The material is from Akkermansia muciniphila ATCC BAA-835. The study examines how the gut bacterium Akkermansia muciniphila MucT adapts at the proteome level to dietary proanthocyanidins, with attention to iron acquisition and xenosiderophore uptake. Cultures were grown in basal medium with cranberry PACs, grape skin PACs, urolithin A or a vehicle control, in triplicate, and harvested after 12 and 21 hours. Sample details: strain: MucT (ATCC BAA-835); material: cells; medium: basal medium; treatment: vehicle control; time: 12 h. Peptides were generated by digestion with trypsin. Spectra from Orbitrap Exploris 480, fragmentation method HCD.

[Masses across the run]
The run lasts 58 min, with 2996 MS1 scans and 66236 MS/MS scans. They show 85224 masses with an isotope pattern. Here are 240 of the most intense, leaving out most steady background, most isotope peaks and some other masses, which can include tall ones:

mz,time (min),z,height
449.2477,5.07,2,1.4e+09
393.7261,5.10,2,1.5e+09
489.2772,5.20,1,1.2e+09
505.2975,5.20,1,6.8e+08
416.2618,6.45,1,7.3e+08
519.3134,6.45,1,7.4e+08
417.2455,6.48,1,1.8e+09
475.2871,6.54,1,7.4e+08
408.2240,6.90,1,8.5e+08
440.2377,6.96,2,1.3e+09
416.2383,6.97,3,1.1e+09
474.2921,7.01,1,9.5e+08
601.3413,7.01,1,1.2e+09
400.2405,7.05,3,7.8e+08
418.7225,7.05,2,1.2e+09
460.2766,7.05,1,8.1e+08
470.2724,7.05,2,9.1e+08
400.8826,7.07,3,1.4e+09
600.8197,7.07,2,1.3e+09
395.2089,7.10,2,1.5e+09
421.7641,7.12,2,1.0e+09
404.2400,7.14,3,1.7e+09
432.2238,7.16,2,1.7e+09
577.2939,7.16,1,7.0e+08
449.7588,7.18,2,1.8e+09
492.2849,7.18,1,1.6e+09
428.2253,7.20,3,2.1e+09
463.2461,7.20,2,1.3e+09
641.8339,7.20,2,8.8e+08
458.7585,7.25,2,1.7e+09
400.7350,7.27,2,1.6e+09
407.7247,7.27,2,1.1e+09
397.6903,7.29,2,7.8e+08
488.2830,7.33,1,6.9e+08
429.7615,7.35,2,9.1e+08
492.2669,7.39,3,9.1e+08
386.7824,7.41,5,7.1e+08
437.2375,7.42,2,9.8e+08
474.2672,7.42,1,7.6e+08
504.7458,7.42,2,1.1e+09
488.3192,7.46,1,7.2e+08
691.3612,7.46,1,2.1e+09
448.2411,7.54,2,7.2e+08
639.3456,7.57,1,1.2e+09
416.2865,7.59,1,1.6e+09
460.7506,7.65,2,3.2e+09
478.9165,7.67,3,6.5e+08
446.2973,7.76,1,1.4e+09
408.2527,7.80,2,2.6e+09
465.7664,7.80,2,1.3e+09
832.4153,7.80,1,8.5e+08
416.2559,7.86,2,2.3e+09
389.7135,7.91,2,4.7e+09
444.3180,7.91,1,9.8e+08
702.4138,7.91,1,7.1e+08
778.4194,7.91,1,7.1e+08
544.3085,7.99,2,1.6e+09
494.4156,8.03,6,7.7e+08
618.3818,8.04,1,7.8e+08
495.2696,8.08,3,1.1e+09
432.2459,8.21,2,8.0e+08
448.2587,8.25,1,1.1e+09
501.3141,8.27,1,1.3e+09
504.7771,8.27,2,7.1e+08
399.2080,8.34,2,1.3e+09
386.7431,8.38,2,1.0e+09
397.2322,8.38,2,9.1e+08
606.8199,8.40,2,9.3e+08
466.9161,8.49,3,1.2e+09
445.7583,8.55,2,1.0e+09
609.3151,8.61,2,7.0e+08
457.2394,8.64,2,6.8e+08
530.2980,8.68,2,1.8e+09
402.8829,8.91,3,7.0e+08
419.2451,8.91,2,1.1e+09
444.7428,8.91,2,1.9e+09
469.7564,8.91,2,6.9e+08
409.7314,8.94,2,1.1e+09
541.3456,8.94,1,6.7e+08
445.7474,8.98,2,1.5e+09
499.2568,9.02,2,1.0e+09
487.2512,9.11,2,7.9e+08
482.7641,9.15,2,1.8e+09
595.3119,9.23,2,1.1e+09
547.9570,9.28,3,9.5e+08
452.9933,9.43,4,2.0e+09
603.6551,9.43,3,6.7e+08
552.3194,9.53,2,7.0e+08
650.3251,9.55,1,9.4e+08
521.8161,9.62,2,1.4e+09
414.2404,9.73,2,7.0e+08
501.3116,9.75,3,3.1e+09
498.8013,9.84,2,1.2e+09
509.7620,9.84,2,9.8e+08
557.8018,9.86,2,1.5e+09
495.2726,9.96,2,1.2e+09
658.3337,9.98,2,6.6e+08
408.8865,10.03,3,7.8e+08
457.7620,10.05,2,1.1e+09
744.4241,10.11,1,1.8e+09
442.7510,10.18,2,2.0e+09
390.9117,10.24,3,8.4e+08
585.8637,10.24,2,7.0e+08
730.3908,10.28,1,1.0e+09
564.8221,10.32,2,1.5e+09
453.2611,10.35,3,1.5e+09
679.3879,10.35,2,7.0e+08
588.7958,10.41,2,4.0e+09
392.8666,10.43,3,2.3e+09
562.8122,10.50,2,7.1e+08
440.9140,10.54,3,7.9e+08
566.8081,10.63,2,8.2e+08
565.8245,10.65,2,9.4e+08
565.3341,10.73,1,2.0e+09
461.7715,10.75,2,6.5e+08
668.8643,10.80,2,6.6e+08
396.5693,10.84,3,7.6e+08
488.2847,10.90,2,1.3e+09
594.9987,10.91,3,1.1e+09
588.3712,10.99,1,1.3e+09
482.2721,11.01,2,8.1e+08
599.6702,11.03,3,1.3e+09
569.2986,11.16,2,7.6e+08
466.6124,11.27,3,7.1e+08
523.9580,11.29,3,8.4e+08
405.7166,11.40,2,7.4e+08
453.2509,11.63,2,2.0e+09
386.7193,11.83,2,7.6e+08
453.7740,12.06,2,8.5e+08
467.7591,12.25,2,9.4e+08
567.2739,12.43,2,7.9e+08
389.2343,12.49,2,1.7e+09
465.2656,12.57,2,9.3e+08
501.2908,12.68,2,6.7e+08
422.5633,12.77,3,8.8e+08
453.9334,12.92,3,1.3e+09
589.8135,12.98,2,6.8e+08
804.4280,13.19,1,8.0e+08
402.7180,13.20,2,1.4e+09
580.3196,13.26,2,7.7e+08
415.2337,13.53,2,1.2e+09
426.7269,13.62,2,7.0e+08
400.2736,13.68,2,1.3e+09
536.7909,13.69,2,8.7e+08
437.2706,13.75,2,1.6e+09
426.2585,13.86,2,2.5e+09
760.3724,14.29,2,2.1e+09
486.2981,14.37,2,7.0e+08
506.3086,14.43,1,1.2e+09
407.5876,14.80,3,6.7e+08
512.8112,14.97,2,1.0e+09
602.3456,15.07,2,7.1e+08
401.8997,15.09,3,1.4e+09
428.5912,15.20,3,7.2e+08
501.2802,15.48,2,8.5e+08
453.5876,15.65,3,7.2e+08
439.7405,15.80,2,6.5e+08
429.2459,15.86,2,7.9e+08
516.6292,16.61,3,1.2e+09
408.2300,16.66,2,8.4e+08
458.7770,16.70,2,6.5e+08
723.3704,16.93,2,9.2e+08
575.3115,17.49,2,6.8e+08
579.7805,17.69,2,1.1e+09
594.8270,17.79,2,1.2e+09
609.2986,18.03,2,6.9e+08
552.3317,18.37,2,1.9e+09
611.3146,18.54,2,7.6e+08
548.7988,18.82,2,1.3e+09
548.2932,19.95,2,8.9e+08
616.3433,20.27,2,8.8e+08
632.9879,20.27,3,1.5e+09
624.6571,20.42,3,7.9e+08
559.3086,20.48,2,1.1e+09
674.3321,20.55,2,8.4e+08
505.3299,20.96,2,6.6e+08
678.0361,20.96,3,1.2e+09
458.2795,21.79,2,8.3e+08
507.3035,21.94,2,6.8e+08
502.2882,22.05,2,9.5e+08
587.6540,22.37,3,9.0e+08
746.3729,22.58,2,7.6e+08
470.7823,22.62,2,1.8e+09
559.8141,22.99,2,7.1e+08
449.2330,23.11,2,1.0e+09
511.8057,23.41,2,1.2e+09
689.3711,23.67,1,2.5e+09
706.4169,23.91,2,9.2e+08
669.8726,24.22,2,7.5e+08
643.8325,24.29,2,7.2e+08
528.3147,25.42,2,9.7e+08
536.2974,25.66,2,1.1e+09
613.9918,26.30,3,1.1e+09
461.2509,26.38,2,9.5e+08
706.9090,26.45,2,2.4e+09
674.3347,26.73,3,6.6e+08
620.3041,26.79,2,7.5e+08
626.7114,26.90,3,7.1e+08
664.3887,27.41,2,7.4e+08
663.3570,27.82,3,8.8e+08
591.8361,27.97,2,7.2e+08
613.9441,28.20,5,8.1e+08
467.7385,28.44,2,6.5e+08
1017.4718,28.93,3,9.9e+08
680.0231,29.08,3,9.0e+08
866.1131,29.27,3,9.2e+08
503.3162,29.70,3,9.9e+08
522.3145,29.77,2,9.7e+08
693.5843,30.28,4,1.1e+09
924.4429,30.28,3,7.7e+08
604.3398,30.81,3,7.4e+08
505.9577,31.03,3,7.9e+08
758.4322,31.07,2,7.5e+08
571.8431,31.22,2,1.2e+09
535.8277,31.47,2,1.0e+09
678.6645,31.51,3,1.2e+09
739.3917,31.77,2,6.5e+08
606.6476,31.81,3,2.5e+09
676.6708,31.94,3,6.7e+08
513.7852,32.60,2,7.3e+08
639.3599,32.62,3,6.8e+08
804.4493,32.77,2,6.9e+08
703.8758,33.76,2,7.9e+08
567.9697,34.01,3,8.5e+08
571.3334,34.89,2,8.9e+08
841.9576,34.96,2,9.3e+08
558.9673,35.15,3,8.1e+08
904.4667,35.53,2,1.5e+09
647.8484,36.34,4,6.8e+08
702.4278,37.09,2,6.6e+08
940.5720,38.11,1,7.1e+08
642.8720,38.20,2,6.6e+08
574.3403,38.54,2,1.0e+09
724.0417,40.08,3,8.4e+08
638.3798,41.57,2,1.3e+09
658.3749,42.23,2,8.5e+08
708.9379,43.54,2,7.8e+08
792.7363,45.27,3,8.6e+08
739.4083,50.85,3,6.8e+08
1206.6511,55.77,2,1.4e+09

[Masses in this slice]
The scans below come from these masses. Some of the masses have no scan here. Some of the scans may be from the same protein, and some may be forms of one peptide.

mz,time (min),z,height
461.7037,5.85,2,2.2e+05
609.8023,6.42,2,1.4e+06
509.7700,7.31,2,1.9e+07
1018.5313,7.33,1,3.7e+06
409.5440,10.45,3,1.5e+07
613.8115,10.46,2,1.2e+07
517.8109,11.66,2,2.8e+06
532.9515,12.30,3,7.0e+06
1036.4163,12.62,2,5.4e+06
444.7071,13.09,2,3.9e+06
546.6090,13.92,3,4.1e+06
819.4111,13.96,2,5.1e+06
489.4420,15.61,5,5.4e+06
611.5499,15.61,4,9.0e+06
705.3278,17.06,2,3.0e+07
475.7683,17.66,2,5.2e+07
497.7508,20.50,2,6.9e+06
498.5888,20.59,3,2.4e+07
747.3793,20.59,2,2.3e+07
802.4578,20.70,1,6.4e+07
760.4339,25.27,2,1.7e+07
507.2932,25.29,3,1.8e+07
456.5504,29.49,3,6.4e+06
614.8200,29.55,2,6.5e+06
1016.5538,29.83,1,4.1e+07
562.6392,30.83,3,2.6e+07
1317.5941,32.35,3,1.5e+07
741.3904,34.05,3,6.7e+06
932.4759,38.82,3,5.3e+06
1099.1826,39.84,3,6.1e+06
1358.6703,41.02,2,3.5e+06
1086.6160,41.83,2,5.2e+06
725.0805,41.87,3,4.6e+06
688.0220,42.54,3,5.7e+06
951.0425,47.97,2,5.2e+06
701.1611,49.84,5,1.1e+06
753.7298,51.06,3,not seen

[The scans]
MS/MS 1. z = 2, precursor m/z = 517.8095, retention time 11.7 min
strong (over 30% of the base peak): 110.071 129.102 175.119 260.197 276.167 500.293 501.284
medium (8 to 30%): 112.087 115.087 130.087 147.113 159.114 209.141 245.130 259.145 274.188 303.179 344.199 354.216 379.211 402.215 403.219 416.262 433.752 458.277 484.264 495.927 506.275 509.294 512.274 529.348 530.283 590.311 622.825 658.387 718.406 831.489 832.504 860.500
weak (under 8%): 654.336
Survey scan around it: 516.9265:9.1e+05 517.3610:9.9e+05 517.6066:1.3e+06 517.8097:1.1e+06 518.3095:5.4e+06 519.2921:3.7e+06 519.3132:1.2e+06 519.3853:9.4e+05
Suggested sequence: unassigned

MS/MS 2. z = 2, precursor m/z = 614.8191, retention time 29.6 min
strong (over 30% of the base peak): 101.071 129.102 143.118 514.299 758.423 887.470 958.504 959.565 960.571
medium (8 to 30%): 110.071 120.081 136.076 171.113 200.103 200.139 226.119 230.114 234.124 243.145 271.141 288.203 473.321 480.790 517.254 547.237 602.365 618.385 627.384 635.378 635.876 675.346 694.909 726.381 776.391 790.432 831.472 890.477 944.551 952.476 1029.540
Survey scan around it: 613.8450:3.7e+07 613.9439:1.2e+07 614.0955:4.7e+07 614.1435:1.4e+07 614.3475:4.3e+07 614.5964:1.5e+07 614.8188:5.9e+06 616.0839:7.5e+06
Suggested sequence: AGAAAEMLPELR [fairly confident]
Source protein: Pre-heme d1 synthase (Amuc_0791, B2UQ90)
Ions assigned:
  101.071 a2
  200.103 b3
  243.145 a4
  271.141 b4
  288.203 y2
  514.299 y4
  627.384 y5
  758.423 y6
  887.470 y7
  958.504 y8
  1029.540 y9

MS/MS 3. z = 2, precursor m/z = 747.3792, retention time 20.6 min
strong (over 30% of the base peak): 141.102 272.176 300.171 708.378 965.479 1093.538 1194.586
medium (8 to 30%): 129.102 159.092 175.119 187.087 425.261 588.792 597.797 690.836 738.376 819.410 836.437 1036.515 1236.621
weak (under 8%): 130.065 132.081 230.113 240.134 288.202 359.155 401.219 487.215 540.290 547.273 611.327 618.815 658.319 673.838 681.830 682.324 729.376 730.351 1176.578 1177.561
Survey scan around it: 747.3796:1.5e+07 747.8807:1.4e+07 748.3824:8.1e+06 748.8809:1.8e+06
Suggested sequence: LWTGAEQPADHLR [confident]
Source protein: Pre-heme d1 synthase (Amuc_0791, B2UQ90)
Ions assigned:
  159.092 imm(W)
  175.119 y1
  230.113 int(TGA)
  272.176 a2
  288.202 y2
  300.171 b2
  359.155 int(TGAE)
  401.219 b3
  425.261 y3
  540.290 y4
  547.273 y10^2+
  588.792 y11-H2O^2+
  597.797 y11^2+
  611.327 y5
  658.319 b6
  681.830 y12-H2O^2+
  682.324 y12-NH3^2+
  690.836 y12^2+
  708.378 y6
  738.376 precursor-H2O^2+
  819.410 y7-NH3
  836.437 y7
  965.479 y8
  1036.515 y9
  1093.538 y10
  1176.578 y11-H2O
  1177.561 y11-NH3
  1194.586 y11

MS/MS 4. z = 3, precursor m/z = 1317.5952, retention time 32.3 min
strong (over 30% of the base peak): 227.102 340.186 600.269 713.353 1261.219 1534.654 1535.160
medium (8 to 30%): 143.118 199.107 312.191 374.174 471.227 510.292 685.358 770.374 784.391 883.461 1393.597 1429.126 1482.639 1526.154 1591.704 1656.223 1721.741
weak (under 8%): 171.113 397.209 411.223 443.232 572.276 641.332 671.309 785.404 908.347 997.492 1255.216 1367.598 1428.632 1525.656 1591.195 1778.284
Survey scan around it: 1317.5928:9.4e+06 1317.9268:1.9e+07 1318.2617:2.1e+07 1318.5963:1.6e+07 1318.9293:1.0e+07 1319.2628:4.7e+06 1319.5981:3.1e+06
Suggested sequence: AVPEIMELPDAGTLQEGKSTETEMKNGADAEENETES [fairly confident]
Source protein: Metal dependent phosphohydrolase (Amuc_0264, B2UMF8)
Ions assigned:
  143.118 a2
  171.113 b2
  340.186 int(PEI)
  374.174 int(EIM)
  397.209 b4
  471.227 int(PEIM)
  510.292 b5
  600.269 int(PEIME)
  641.332 b6
  713.353 int(PEIMEL)
  770.374 b7
  883.461 b8
  908.347 y8
  1428.632 y27^2+
  1429.126 y27^2+ iso1
  1525.656 y29-H2O^2+
  1526.154 y29-NH3^2+
  1534.654 y29^2+
  1535.160 y29^2+ iso1
  1591.195 y30^2+
  1591.704 y30^2+ iso1

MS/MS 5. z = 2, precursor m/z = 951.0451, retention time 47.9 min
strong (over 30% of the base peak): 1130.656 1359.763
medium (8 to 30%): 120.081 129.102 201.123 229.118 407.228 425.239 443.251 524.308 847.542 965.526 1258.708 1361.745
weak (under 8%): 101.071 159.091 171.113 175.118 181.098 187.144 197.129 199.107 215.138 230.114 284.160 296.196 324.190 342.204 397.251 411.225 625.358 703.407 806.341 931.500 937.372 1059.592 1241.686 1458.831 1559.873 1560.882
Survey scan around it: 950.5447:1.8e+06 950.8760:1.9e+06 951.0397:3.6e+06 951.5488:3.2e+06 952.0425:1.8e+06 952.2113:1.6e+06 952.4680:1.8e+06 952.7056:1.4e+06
Suggested sequence: EVLTVTQPADGIYLLLR [confident]
Source protein: Pre-heme d1 synthase (Amuc_0791, B2UQ90)
Ions assigned:
  101.071 imm(Q)
  171.113 int(GI)
  175.118 y1
  187.144 int(LT-CO)
  197.129 int(LT-H2O)
  201.123 a2
  215.138 int(LT)
  229.118 b2
  230.114 int(TQ)
  324.190 b3-H2O
  342.204 b3
  425.239 b4-H2O
  443.251 b4
  524.308 b5-H2O
  625.358 b6-H2O
  847.542 y7
  1130.656 y10
  1241.686 y11-NH3
  1258.708 y11
  1359.763 y12
  1458.831 y13
  1559.873 y14
  1560.882 y14 iso1

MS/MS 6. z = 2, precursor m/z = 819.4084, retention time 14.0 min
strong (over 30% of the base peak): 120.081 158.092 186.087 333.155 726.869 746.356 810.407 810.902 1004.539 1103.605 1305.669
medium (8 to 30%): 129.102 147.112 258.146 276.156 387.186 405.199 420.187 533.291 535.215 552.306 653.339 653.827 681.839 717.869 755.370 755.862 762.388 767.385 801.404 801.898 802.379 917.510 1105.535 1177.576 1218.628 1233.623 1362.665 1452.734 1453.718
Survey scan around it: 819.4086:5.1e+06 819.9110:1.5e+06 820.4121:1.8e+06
Suggested sequence: NAFSDVSVREKEEK [confident]
Source protein: Metal dependent phosphohydrolase (Amuc_0264, B2UMF8)
Ions assigned:
  120.081 imm(F)
  129.102 y1-H2O
  147.112 y1
  158.092 a2
  186.087 b2
  258.146 y2-H2O
  276.156 y2
  333.155 b3
  387.186 y3-H2O
  405.199 y3
  420.187 b4
  533.291 y4
  535.215 b5
  552.306 y9^2+
  653.339 y11^2+
  681.839 b12^2+
  717.869 y12-H2O^2+
  726.869 y12^2+
  746.356 b13^2+
  762.388 y13^2+
  801.404 y6-NH3
  802.379 b8-H2O
  810.407 precursor-H2O^2+
  810.902 precursor-NH3^2+
  917.510 y7
  1004.539 y8
  1103.605 y9
  1105.535 b10
  1218.628 y10
  1233.623 b11
  1305.669 y11
  1362.665 b12
  1452.734 y12

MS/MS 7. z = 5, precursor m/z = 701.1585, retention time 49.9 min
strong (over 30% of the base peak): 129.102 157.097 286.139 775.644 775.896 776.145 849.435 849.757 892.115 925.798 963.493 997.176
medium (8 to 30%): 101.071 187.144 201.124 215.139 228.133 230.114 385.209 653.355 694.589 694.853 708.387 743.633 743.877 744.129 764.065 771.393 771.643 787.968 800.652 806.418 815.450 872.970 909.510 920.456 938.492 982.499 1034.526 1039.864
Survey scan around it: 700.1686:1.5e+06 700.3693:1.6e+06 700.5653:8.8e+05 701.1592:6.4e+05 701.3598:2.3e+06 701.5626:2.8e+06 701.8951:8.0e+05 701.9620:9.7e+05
Suggested sequence: GVEVQTLTQEEARNAMDTLIARVEEWKAEGK [fairly confident]
Source protein: Pre-heme d1 synthase (Amuc_0791, B2UQ90)
Ions assigned:
  101.071 imm(Q)
  129.102 a2
  157.097 b2
  187.144 int(TL-CO)
  215.139 int(TL)
  228.133 int(VQ)
  230.114 int(QT)
  286.139 b3
  385.209 b4
  708.387 y12^2+
  806.418 y21^3+
  815.450 y14^2+
  849.435 y22^3+
  872.970 y15^2+
  892.115 y23^3+
  925.798 y24^3+
  938.492 y16^2+
  963.493 y25^3+
  997.176 y26^3+
  1039.864 y27^3+

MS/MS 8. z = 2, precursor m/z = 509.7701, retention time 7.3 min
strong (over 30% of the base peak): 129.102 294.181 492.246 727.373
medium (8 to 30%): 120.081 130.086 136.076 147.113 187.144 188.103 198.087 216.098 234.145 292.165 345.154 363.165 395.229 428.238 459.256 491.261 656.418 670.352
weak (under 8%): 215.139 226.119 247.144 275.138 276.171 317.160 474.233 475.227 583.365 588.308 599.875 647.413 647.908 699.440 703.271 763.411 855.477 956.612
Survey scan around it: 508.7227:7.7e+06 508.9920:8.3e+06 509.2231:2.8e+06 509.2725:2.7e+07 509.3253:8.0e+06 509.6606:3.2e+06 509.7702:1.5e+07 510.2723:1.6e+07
Suggested sequence: YKGPNPQSK [confident]
Source protein: Metal dependent phosphohydrolase (Amuc_0264, B2UMF8)
Ions assigned:
  129.102 y1-H2O
  130.086 y1-NH3
  136.076 imm(Y)
  147.113 y1
  234.145 y2
  275.138 b2-NH3
  292.165 b2
  428.238 y8^2+
  459.256 y4
  670.352 y6
  727.373 y7

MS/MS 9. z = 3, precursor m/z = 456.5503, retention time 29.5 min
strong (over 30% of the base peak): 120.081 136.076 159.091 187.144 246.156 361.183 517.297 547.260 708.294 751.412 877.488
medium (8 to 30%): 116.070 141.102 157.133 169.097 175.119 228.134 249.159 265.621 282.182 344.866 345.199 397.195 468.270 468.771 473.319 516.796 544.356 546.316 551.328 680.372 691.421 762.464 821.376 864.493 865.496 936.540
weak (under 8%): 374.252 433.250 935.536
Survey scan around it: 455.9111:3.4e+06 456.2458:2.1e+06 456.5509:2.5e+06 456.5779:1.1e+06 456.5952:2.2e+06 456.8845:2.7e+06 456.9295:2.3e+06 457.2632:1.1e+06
Suggested sequence: SDRFSDLWDAR [confident]
Source protein: Pre-heme d1 synthase (Amuc_0791, B2UQ90)
Ions assigned:
  120.081 imm(F)
  159.091 imm(W)
  175.119 y1
  246.156 y2
  265.621 y4-NH3^2+
  361.183 y3
  547.260 y4
  708.294 b6
  821.376 b7
Probably co-isolated: LYTIDAFAVARK, charge 3, m/z 456.60; its peaks: y3 374.252, y4 473.319, y5 544.356, y6 691.421, y7 762.464, y8 877.488

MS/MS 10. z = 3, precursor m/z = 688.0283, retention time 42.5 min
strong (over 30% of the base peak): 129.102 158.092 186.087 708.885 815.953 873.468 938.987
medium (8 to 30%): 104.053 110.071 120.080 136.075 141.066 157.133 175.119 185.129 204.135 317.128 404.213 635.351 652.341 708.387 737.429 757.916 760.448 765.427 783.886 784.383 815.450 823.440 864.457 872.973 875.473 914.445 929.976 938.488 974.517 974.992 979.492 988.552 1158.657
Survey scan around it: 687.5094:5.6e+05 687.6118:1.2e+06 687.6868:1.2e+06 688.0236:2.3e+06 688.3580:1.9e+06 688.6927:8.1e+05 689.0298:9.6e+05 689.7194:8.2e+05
Suggested sequence: NAMDTLIARVEEWKAEGK at M+1 [fairly confident]
Source protein: Pre-heme d1 synthase (Amuc_0791, B2UQ90)
Ions assigned:
  104.053 imm(M)
  129.102 y1-H2O
  158.092 a2
  186.087 b2
  204.135 y2
  317.128 b3
  404.213 y4
  708.387 y12^2+
  708.885 y12^2+ iso1
  815.450 y14^2+
  815.953 y14^2+ iso1
  864.457 y15-NH3^2+
  872.973 y15^2+
  873.468 y15^2+ iso1
  929.976 y16-NH3^2+
  938.488 y16^2+
  938.987 y16^2+ iso1

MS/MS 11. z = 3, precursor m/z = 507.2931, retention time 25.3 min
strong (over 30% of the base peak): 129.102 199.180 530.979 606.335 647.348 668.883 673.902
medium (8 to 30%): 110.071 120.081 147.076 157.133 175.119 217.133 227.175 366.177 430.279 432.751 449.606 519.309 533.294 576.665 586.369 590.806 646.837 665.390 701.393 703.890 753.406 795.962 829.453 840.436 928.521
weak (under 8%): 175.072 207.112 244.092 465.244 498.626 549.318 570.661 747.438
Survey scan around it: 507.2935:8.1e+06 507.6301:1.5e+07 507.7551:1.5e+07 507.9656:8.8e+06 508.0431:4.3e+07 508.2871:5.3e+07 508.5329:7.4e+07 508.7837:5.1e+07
Suggested sequence: IIIDHVQDGVALAR [confident]
Source protein: Metal dependent phosphohydrolase (Amuc_0264, B2UMF8)
Ions assigned:
  110.071 imm(H)
  175.119 y1
  199.180 a2
  227.175 b2
  366.177 int(IDH)
  430.279 y4
  465.244 int(IDHV)
  533.294 y10^2+
  586.369 y6
  590.806 y11^2+
  647.348 y12^2+
  701.393 y7
  703.890 y13^2+
  829.453 y8
  928.521 y9
Probably co-isolated: SSSFGQVFR, charge 2, m/z 507.75; its peaks: b2 175.072, y4 549.318, y5 606.335, y6 753.406, y7 840.436

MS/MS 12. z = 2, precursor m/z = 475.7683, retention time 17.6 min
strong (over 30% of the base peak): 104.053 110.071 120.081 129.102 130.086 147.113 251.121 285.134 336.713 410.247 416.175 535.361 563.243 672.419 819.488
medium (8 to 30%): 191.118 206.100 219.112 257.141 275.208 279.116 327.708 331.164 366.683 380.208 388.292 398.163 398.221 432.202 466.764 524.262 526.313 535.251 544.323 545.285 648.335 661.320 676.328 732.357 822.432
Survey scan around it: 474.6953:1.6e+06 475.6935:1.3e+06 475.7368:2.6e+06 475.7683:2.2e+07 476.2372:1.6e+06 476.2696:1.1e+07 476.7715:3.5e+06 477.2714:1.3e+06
Suggested sequence: MFHFLKK [confident]
Source protein: Metal dependent phosphohydrolase (Amuc_0264, B2UMF8)
Ions assigned:
  104.053 imm(M)
  110.071 imm(H)
  120.081 imm(F)
  129.102 y1-H2O
  130.086 y1-NH3
  147.113 y1
  251.121 a2
  257.141 int(FH-CO)
  275.208 y2
  279.116 b2
  285.134 int(FH)
  336.713 y5^2+
  388.292 y3
  398.163 b3-H2O
  398.221 int(HFL)
  410.247 y6^2+
  416.175 b3
  432.202 int(FHF)
  466.764 precursor-H2O^2+
  526.313 int(HFLK)
  535.251 a4
  535.361 y4
  545.285 int(FHFL)
  563.243 b4
  648.335 a5
  672.419 y5
  676.328 b5
  819.488 y6

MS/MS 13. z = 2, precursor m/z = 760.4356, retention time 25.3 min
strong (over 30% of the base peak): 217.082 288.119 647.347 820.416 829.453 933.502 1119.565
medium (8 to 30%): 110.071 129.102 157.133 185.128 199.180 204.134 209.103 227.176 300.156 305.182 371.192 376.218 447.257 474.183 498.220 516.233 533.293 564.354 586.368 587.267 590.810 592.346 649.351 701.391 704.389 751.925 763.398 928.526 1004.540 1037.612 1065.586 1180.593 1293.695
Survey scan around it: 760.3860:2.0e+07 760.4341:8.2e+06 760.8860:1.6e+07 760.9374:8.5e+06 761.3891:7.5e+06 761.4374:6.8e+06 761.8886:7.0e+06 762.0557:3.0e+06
The same neutral mass as scan 11, at another charge and at about the same time. Recurring here: that scan's b2, y6, y7, y8, y9, y10^2+, y11^2+ and y12^2+.
Suggested sequence: IIIDHVQDGVALAR [confident]
Source protein: Metal dependent phosphohydrolase (Amuc_0264, B2UMF8)
Ions assigned:
  110.071 imm(H)
  199.180 a2
  227.176 b2
  533.293 y10^2+
  564.354 a5
  586.368 y6
  590.810 y11^2+
  592.346 b5
  647.347 y12^2+
  701.391 y7
  751.925 precursor-NH3^2+
  829.453 y8
  928.526 y9
  1065.586 y10
  1180.593 y11
  1293.695 y12
Probably co-isolated: TDALDALGNTTAATGK, charge 2, m/z 760.39; its peaks: y2 204.134, b2 217.082, b3 288.119, y3 305.182, y4 376.218, y5 447.257, b5 516.233, b6 587.267, y7 649.351, y8 763.398, y9 820.416, y10 933.502, y11 1004.540, y12 1119.565

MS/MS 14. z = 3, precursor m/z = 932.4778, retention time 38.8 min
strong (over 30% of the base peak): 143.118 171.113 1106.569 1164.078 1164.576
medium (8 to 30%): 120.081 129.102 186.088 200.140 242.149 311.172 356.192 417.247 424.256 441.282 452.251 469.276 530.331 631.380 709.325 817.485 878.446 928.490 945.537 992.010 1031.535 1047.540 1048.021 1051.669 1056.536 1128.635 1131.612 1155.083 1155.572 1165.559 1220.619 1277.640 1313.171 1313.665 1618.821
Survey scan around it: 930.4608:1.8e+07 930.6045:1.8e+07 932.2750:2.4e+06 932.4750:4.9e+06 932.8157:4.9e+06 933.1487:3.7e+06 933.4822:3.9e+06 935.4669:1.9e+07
Suggested sequence: GIANIDTQGAVHPDQFWQSVTLGNVK [confident]
Source protein: Pre-heme d1 synthase (Amuc_0791, B2UQ90)
Ions assigned:
  120.081 imm(F)
  129.102 y1-H2O
  143.118 a2
  171.113 b2
  186.088 int(AN)
  242.149 b3
  356.192 b4
  417.247 y4
  441.282 a5
  452.251 b5-NH3
  469.276 b5
  530.331 y5
  631.380 y6
  817.485 y8
  878.446 y15^2+
  945.537 y9
  992.010 y18^2+
  1047.540 y19-NH3^2+
  1106.569 y20^2+
  1131.612 y10
  1155.083 y21-H2O^2+
  1155.572 y21-NH3^2+
  1164.078 y21^2+
  1164.576 y21^2+ iso1
  1220.619 y22^2+
  1277.640 y23^2+
  1313.171 y24^2+
  1313.665 y24^2+ iso1
  1618.821 y14

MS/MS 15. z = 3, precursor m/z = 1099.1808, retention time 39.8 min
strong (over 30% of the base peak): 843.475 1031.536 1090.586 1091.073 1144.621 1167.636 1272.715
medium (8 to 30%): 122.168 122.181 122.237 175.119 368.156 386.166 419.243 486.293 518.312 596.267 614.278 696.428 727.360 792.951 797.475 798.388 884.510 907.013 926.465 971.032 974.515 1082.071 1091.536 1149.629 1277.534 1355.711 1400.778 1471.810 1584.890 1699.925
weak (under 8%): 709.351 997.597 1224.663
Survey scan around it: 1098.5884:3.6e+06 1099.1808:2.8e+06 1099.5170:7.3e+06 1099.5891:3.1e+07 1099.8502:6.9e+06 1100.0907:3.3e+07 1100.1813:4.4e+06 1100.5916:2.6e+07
Suggested sequence: AAFANGHWYGSDPGCYLTEEEISTPLPEIK [tentative]
Source protein: Pre-heme d1 synthase (Amuc_0791, B2UQ90), if the peptide is right
Ions assigned:
  486.293 y4
  696.428 y6
  797.475 y7
  884.510 y8
  997.597 y9
  1277.534 b12
Probably co-isolated: EQQLDLAQKIGMPVEVIMR, charge 2, m/z 1099.59; its peaks: y1 175.119, b3 386.166, y3 419.243, y4 518.312, b5 614.278, b6 727.360, y7 843.475, b8 926.465, y8 974.515, y9 1031.536, y10 1144.621, b10 1167.636, b11 1224.663, y11 1272.715, y12 1400.778, y13 1471.810, y14 1584.890, y15 1699.925

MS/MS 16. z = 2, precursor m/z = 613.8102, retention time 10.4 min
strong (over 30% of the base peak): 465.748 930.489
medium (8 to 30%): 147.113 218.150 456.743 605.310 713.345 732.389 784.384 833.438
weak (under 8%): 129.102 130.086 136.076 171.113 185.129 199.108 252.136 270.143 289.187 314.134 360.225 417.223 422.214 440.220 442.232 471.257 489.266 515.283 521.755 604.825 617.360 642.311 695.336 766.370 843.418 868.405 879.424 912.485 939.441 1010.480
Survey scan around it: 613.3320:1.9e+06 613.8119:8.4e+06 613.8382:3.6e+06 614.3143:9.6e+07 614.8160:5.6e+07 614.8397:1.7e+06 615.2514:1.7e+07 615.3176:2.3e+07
Suggested sequence: IAYPSHNPEAK [confident]
Source protein: Metal dependent phosphohydrolase (Amuc_0264, B2UMF8)
Ions assigned:
  129.102 y1-H2O
  130.086 y1-NH3
  136.076 imm(Y)
  147.113 y1
  185.129 b2
  218.150 y2
  440.220 y8^2+
  521.755 y9^2+
  879.424 y8

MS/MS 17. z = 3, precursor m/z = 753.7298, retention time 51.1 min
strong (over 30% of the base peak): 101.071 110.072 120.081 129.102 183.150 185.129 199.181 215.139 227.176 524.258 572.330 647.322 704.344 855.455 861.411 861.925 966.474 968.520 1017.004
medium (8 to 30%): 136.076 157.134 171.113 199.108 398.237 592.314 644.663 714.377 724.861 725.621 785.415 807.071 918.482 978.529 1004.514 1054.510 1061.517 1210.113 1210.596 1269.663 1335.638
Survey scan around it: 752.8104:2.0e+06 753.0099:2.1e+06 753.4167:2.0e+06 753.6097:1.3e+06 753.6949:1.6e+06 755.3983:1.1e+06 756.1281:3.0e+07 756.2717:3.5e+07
Suggested sequence: IITPISWLEMADMNRPLMK [fairly confident]
Source protein: Metal dependent phosphohydrolase (Amuc_0264, B2UMF8)
Ions assigned:
  129.102 y1-H2O
  199.181 a2
  227.176 b2
  724.861 y12^2+
  861.411 y14^2+
  966.474 y16^2+
  1004.514 y8
  1017.004 y17^2+
  1335.638 y11

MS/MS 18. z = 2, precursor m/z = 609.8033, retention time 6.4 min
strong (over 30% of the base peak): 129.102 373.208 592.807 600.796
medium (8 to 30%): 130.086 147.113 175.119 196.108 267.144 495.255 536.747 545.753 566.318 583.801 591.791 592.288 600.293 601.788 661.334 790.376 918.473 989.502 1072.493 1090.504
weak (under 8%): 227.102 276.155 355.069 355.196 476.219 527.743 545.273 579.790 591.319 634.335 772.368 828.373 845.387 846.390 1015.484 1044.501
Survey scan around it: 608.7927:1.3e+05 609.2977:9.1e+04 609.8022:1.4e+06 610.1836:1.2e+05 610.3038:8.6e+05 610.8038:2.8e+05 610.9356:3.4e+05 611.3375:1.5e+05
Suggested sequence: none found

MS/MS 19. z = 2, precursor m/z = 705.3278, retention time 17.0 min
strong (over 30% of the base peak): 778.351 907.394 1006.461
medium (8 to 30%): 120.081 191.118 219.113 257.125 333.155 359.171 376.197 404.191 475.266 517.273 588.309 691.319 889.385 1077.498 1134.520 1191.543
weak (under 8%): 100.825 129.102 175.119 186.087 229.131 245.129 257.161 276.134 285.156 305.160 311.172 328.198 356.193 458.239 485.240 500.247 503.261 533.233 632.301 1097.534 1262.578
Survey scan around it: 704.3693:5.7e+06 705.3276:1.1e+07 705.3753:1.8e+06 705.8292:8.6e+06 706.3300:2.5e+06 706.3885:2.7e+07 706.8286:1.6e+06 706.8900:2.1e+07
Suggested sequence: FAGGAVESCAPASSR [confident]
Source protein: Pre-heme d1 synthase (Amuc_0791, B2UQ90)
Ions assigned:
  120.081 imm(F)
  175.119 y1
  186.087 int(AGG)
  191.118 a2
  219.113 b2
  257.125 int(AGGA)
  276.134 b3
  285.156 int(GGAV)
  305.160 a4
  333.155 b4
  376.197 a5
  404.191 b5
  475.266 a6
  500.247 y5-NH3
  503.261 b6
  517.273 y5
  588.309 y6
  632.301 b7
  691.319 y7
  778.351 y8
  889.385 y9-H2O
  907.394 y9
  1006.461 y10
  1077.498 y11
  1134.520 y12
  1191.543 y13
  1262.578 y14

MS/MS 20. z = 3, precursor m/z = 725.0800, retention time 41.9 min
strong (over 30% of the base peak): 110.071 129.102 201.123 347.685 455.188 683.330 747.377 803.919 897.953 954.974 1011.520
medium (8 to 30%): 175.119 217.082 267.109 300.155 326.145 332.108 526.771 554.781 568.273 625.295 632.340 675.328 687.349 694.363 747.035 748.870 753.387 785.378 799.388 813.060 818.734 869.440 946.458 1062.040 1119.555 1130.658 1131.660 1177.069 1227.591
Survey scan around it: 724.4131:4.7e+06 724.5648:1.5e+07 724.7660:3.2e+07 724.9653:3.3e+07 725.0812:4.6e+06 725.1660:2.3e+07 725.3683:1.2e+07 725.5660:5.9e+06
Suggested sequence: NREVLTVTQPADGIYLLLR at M+2 [doubtful]
Source protein: Pre-heme d1 synthase (Amuc_0791, B2UQ90), if the peptide is right
Ions assigned:
  175.119 y1
  1130.658 y10
  1131.660 y10 iso1

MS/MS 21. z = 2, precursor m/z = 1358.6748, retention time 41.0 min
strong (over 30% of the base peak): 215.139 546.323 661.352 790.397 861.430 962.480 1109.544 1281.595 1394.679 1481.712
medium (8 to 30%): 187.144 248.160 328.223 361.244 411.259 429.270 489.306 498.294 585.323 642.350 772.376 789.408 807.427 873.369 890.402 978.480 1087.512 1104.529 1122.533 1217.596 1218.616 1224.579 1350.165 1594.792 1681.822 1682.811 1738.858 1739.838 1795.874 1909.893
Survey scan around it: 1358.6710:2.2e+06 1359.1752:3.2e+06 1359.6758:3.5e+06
Suggested sequence: TLITSSGFNGGSISLGDFTAEDGGALTK [confident]
Source protein: PEP-CTERM protein-sorting domain-containing protein (Amuc_0428, B2UNF4)
Ions assigned:
  187.144 a2
  215.139 b2
  248.160 y2
  328.223 b3
  361.244 y3
  411.259 b4-H2O
  429.270 b4
  489.306 y5
  498.294 b5-H2O
  546.323 y6
  585.323 b6-H2O
  642.350 b7-H2O
  661.352 y7
  772.376 y8-H2O
  789.408 b8-H2O
  790.397 y8
  807.427 b8
  861.430 y9
  962.480 y10
  978.480 b10
  1104.529 b12-H2O
  1109.544 y11
  1122.533 b12
  1224.579 y12
  1281.595 y13
  1350.165 precursor-NH3^2+
  1394.679 y14
  1481.712 y15
  1594.792 y16
  1681.822 y17
  1738.858 y18
  1795.874 y19
  1909.893 y20

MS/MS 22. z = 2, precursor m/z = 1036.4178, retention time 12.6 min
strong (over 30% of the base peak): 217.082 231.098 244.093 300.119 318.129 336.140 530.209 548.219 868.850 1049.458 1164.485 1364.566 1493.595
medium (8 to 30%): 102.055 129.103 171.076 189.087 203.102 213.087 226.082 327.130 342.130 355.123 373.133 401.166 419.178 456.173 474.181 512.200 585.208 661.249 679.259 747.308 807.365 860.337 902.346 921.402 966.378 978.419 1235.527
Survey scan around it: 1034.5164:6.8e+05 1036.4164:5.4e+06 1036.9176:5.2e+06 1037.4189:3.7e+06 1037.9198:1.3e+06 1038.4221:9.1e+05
Suggested sequence: STETEMKNGADAEENETES [confident]
Source protein: Metal dependent phosphohydrolase (Amuc_0264, B2UMF8)
Ions assigned:
  102.055 imm(E)
  171.076 b2-H2O
  189.087 b2
  203.102 int(TE-CO)
  213.087 int(TE-H2O)
  217.082 y2-H2O
  226.082 int(EN-H2O)
  231.098 int(TE)
  244.093 int(EN)
  300.119 b3-H2O
  318.129 b3
  336.140 y3
  355.123 int(EEN-H2O)
  373.133 int(EEN)
  401.166 b4-H2O
  419.178 b4
  474.181 int(ENET)
  530.209 b5-H2O
  548.219 b5
  661.249 b6-H2O
  679.259 b6
  747.308 b14^2+
  807.365 b7
  860.337 b16-NH3^2+
  868.850 b16^2+
  921.402 b8
  978.419 b9
  1049.458 b10
  1164.485 b11
  1235.527 b12
  1364.566 b13
  1493.595 b14

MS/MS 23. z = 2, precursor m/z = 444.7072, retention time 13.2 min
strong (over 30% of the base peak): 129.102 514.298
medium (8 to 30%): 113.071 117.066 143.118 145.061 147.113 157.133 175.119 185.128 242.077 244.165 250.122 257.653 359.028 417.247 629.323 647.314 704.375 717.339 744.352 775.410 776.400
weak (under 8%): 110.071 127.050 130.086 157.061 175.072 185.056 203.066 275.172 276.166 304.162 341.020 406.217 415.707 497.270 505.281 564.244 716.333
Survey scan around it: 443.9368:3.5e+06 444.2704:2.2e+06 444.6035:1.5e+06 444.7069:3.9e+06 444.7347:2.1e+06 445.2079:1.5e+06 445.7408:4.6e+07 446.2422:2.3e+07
Suggested sequence: GSDDPLER [confident]
Source protein: Pre-heme d1 synthase (Amuc_0791, B2UQ90)
Ions assigned:
  117.066 a2
  127.050 b2-H2O
  145.061 b2
  175.072 int(SD-CO)
  175.119 y1
  185.056 int(SD-H2O)
  203.066 int(SD)
  242.077 b3-H2O
  257.653 y4^2+
  304.162 y2
  417.247 y3
  497.270 y4-NH3
  514.298 y4
  629.323 y5
  744.352 y6
Probably co-isolated: LAAQVMAGK, charge 2, m/z 444.75; its peaks: y1 147.113, b2 185.128, y3 275.172, y5 505.281, y7 704.375, y8 775.410

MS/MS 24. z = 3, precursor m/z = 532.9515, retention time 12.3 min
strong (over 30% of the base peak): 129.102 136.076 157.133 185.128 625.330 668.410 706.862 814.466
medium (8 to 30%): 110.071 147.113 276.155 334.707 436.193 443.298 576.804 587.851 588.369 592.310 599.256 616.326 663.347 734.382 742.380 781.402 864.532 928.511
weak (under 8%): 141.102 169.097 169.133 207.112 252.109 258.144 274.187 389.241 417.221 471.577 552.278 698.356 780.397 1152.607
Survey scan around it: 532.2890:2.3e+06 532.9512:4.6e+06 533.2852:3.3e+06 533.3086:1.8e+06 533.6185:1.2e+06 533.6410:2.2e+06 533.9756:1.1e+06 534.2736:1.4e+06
Relative to scan 16, this peptide measures about 370.23 Da heavier. The peaks in common include that scan's b2 and y1. Shifted by that mass, divided by the ion's charge: scan 16's y2 to 588.369 (y5 here), y8^2+ to 625.330 (y11^2+ here), y9^2+ to 706.862 (y12^2+ here).
Suggested sequence: IAYPSHNPEAKIEK [confident]
Source protein: Metal dependent phosphohydrolase (Amuc_0264, B2UMF8)
Ions assigned:
  110.071 imm(H)
  129.102 y1-H2O
  136.076 imm(Y)
  147.113 y1
  157.133 a2
  185.128 b2
  252.109 int(HN)
  258.144 y2-H2O
  276.155 y2
  389.241 y3
  417.221 y11^3+
  436.193 int(PSHN)
  471.577 y12^3+
  576.804 y10^2+
  588.369 y5
  616.326 y11-H2O^2+
  625.330 y11^2+
  706.862 y12^2+
  742.380 y13^2+
  814.466 y7
  928.511 y8
  1152.607 y10

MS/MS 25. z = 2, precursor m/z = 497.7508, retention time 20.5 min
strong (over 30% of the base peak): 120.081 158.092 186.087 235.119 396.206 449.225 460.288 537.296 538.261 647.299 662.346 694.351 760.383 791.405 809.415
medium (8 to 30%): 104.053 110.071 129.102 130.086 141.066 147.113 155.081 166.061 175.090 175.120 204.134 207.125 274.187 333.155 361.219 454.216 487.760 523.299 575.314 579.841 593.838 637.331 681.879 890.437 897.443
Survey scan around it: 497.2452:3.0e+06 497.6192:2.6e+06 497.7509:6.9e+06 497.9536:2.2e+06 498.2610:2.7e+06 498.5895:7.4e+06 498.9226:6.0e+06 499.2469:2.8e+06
Against scan 6, this peptide measures about 643.32 Da lighter. The peaks in common include scan 6's b2 and b3. Moved by the same mass: scan 6's y7 to 274.187 (y2 here), y8 to 361.219 (y3 here), y9 to 460.288 (y4 here), y10 to 575.314 (y5 here), y11 to 662.346 (y6 here).
Suggested sequence: NAFSDVSVR [confident]
Source protein: Metal dependent phosphohydrolase (Amuc_0264, B2UMF8)
Ions assigned:
  120.081 imm(F)
  158.092 a2
  175.120 y1
  186.087 b2
  274.187 y2
  333.155 b3
  361.219 y3
  396.206 y7-H2O^2+
  460.288 y4
  575.314 y5
  662.346 y6
  791.405 y7-H2O
  809.415 y7

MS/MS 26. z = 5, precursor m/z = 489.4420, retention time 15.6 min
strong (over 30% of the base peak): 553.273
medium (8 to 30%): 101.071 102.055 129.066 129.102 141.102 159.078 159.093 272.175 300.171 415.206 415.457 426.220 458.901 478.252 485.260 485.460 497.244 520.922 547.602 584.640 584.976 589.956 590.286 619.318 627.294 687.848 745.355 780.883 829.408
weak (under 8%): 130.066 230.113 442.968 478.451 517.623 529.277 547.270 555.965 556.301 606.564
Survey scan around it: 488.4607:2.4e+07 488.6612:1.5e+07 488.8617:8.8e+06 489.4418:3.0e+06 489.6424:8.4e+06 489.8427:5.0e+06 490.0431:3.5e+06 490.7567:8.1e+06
Suggested sequence: LWTGAEQPADHLRYGQGHGHGR [fairly confident]
Source protein: Pre-heme d1 synthase (Amuc_0791, B2UQ90)
Ions assigned:
  101.071 imm(Q)
  102.055 imm(E)
  129.066 int(GA)
  159.078 int(TG)
  159.093 imm(W)
  230.113 int(TGA)
  272.175 a2
  300.171 b2
  426.220 y4
  458.901 y12^3+
  497.244 y13^3+
  520.922 y14^3+
  529.277 b5
  553.273 y15^3+
  619.318 y11^2+
  687.848 y12^2+
  745.355 y13^2+
  780.883 y14^2+
  829.408 y15^2+

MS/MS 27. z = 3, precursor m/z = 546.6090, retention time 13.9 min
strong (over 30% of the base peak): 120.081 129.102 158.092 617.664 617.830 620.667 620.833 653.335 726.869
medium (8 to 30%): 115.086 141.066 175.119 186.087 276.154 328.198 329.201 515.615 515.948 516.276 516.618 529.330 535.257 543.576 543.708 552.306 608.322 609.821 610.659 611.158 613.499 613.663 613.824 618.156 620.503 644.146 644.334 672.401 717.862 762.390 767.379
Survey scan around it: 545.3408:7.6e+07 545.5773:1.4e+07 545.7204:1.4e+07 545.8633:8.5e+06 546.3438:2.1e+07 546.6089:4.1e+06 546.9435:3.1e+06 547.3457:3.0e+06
The same neutral mass as scan 6, in a different charge state and at about the same time. The peaks in common include that scan's b2, y2, y9^2+, y11^2+, y12^2+ and y13^2+.
Suggested sequence: NAFSDVSVREKEEK [fairly confident]
Source protein: Metal dependent phosphohydrolase (Amuc_0264, B2UMF8)
Ions assigned:
  120.081 imm(F)
  129.102 y1-H2O
  158.092 a2
  186.087 b2
  276.154 y2
  552.306 y9^2+
  609.821 y10^2+
  653.335 y11^2+
  717.862 y12-H2O^2+
  726.869 y12^2+
  762.390 y13^2+

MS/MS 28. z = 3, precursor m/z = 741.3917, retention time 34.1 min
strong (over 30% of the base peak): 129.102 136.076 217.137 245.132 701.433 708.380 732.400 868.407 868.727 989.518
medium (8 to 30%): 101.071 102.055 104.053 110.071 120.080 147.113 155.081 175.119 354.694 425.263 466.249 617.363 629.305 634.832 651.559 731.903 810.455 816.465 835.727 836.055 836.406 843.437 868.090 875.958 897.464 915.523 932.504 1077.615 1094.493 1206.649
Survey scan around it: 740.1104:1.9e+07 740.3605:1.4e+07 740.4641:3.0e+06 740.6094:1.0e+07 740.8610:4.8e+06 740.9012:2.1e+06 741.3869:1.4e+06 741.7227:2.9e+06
Relative to scan 3, this peptide measures about 728.41 Da heavier. Recurring here: that scan's y1, y3 and y6.
Suggested sequence: MINITRLWTGAEQPADHLR [fairly confident]
Source protein: Pre-heme d1 synthase (Amuc_0791, B2UQ90)
Ions assigned:
  101.071 imm(Q)
  102.055 imm(E)
  104.053 imm(M)
  110.071 imm(H)
  175.119 y1
  217.137 a2
  245.132 b2
  354.694 y6^2+
  425.263 y3
  708.380 y6
  875.958 y15^2+
  932.504 y16^2+
  989.518 y17^2+

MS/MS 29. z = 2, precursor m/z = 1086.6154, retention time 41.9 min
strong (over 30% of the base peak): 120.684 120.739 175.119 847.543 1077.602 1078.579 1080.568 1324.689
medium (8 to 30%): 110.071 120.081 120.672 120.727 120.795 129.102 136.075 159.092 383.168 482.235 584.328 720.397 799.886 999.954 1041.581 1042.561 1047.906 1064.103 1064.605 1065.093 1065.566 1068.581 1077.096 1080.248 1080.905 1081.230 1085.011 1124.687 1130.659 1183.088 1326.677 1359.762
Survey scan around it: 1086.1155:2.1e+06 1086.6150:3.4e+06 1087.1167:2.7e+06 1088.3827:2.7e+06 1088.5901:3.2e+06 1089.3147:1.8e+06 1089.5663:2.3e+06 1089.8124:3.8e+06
Suggested sequence: NREVLTVTQPADGIYLLLR at M+1 [tentative]
Source protein: Pre-heme d1 synthase (Amuc_0791, B2UQ90), if the peptide is right
Ions assigned:
  136.075 imm(Y)
  175.119 y1
  383.168 b3-NH3
  482.235 b4-NH3
  847.543 y7
  1041.581 b9
  1077.096 precursor-H2O^2+
  1077.602 precursor-NH3^2+
  1130.659 y10
  1324.689 b12
  1359.762 y12

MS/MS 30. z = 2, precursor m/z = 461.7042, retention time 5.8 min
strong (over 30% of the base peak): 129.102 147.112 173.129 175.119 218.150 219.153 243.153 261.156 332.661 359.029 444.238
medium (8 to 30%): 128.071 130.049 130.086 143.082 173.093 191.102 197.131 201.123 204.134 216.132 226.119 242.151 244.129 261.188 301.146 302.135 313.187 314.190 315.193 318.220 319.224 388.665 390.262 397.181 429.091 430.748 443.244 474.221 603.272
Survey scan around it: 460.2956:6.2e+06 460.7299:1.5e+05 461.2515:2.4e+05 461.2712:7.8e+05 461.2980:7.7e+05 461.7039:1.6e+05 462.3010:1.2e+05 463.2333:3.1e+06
Suggested sequence: no reliable match

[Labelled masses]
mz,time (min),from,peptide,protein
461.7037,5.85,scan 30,unknown,-
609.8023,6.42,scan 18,unknown,-
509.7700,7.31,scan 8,YKGPNPQSK,Metal dependent phosphohydrolase (B2UMF8)
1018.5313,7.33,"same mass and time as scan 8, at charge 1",YKGPNPQSK,Metal dependent phosphohydrolase (B2UMF8)
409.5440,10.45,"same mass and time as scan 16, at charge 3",IAYPSHNPEAK,Metal dependent phosphohydrolase (B2UMF8)
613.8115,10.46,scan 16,IAYPSHNPEAK,Metal dependent phosphohydrolase (B2UMF8)
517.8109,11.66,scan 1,unknown,-
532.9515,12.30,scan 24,IAYPSHNPEAKIEK,Metal dependent phosphohydrolase (B2UMF8)
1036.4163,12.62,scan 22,STETEMKNGADAEENETES,Metal dependent phosphohydrolase (B2UMF8)
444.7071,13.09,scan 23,GSDDPLER,Pre-heme d1 synthase (B2UQ90)
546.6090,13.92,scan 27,NAFSDVSVREKEEK,Metal dependent phosphohydrolase (B2UMF8)
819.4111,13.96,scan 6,NAFSDVSVREKEEK,Metal dependent phosphohydrolase (B2UMF8)
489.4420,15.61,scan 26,LWTGAEQPADHLRYGQGHGHGR,Pre-heme d1 synthase (B2UQ90)
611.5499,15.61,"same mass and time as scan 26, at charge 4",LWTGAEQPADHLRYGQGHGHGR,Pre-heme d1 synthase (B2UQ90)
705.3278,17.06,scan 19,FAGGAVESCAPASSR,Pre-heme d1 synthase (B2UQ90)
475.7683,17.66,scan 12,MFHFLKK,Metal dependent phosphohydrolase (B2UMF8)
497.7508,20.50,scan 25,NAFSDVSVR,Metal dependent phosphohydrolase (B2UMF8)
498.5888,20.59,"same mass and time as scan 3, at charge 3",LWTGAEQPADHLR,Pre-heme d1 synthase (B2UQ90)
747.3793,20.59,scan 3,LWTGAEQPADHLR,Pre-heme d1 synthase (B2UQ90)
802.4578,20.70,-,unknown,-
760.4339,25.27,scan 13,IIIDHVQDGVALAR,Metal dependent phosphohydrolase (B2UMF8)
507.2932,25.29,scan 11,IIIDHVQDGVALAR,Metal dependent phosphohydrolase (B2UMF8)
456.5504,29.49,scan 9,SDRFSDLWDAR,Pre-heme d1 synthase (B2UQ90)
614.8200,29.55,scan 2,AGAAAEMLPELR,Pre-heme d1 synthase (B2UQ90)
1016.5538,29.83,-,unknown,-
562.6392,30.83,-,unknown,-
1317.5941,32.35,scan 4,AVPEIMELPDAGTLQEGKSTETEMKNGADAEENETES,Metal dependent phosphohydrolase (B2UMF8)
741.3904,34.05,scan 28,MINITRLWTGAEQPADHLR,Pre-heme d1 synthase (B2UQ90)
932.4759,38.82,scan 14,GIANIDTQGAVHPDQFWQSVTLGNVK,Pre-heme d1 synthase (B2UQ90)
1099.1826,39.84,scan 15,AAFANGHWYGSDPGCYLTEEEISTPLPEIK (uncertain),"Pre-heme d1 synthase (B2UQ90), if the peptide is right"
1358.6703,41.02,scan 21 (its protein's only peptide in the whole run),TLITSSGFNGGSISLGDFTAEDGGALTK,PEP-CTERM protein-sorting domain-containing protein (B2UNF4) (rests on one peptide)
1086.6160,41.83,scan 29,NREVLTVTQPADGIYLLLR at M+1 (uncertain),"Pre-heme d1 synthase (B2UQ90), if the peptide is right"
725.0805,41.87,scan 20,NREVLTVTQPADGIYLLLR at M+2 (only a guess),"Pre-heme d1 synthase (B2UQ90), if the peptide is right"
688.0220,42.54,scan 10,NAMDTLIARVEEWKAEGK at M+1,Pre-heme d1 synthase (B2UQ90)
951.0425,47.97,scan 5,EVLTVTQPADGIYLLLR,Pre-heme d1 synthase (B2UQ90)
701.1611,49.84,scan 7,GVEVQTLTQEEARNAMDTLIARVEEWKAEGK,Pre-heme d1 synthase (B2UQ90)
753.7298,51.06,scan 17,IITPISWLEMADMNRPLMK,Metal dependent phosphohydrolase (B2UMF8)

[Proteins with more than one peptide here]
- Scans 2, 3, 5, 7, 9, 10, 14, 19, 23, 26 and 28: 11 peptides of Pre-heme d1 synthase (Amuc_0791, B2UQ90). These scans cover residues 1-43, 227-257, 260-276 and 305-361 of its 415 residues. Scans 15, 20 and 29 may belong here too.
- Scans 4, 6, 8, 11, 12, 13, 16, 17, 22, 24, 25 and 27: 10 peptides of Metal dependent phosphohydrolase (Amuc_0264, B2UMF8). These scans cover residues 1-7, 269-287, 361-374, 433-441, 513-540 and 550-586 of its 586 residues.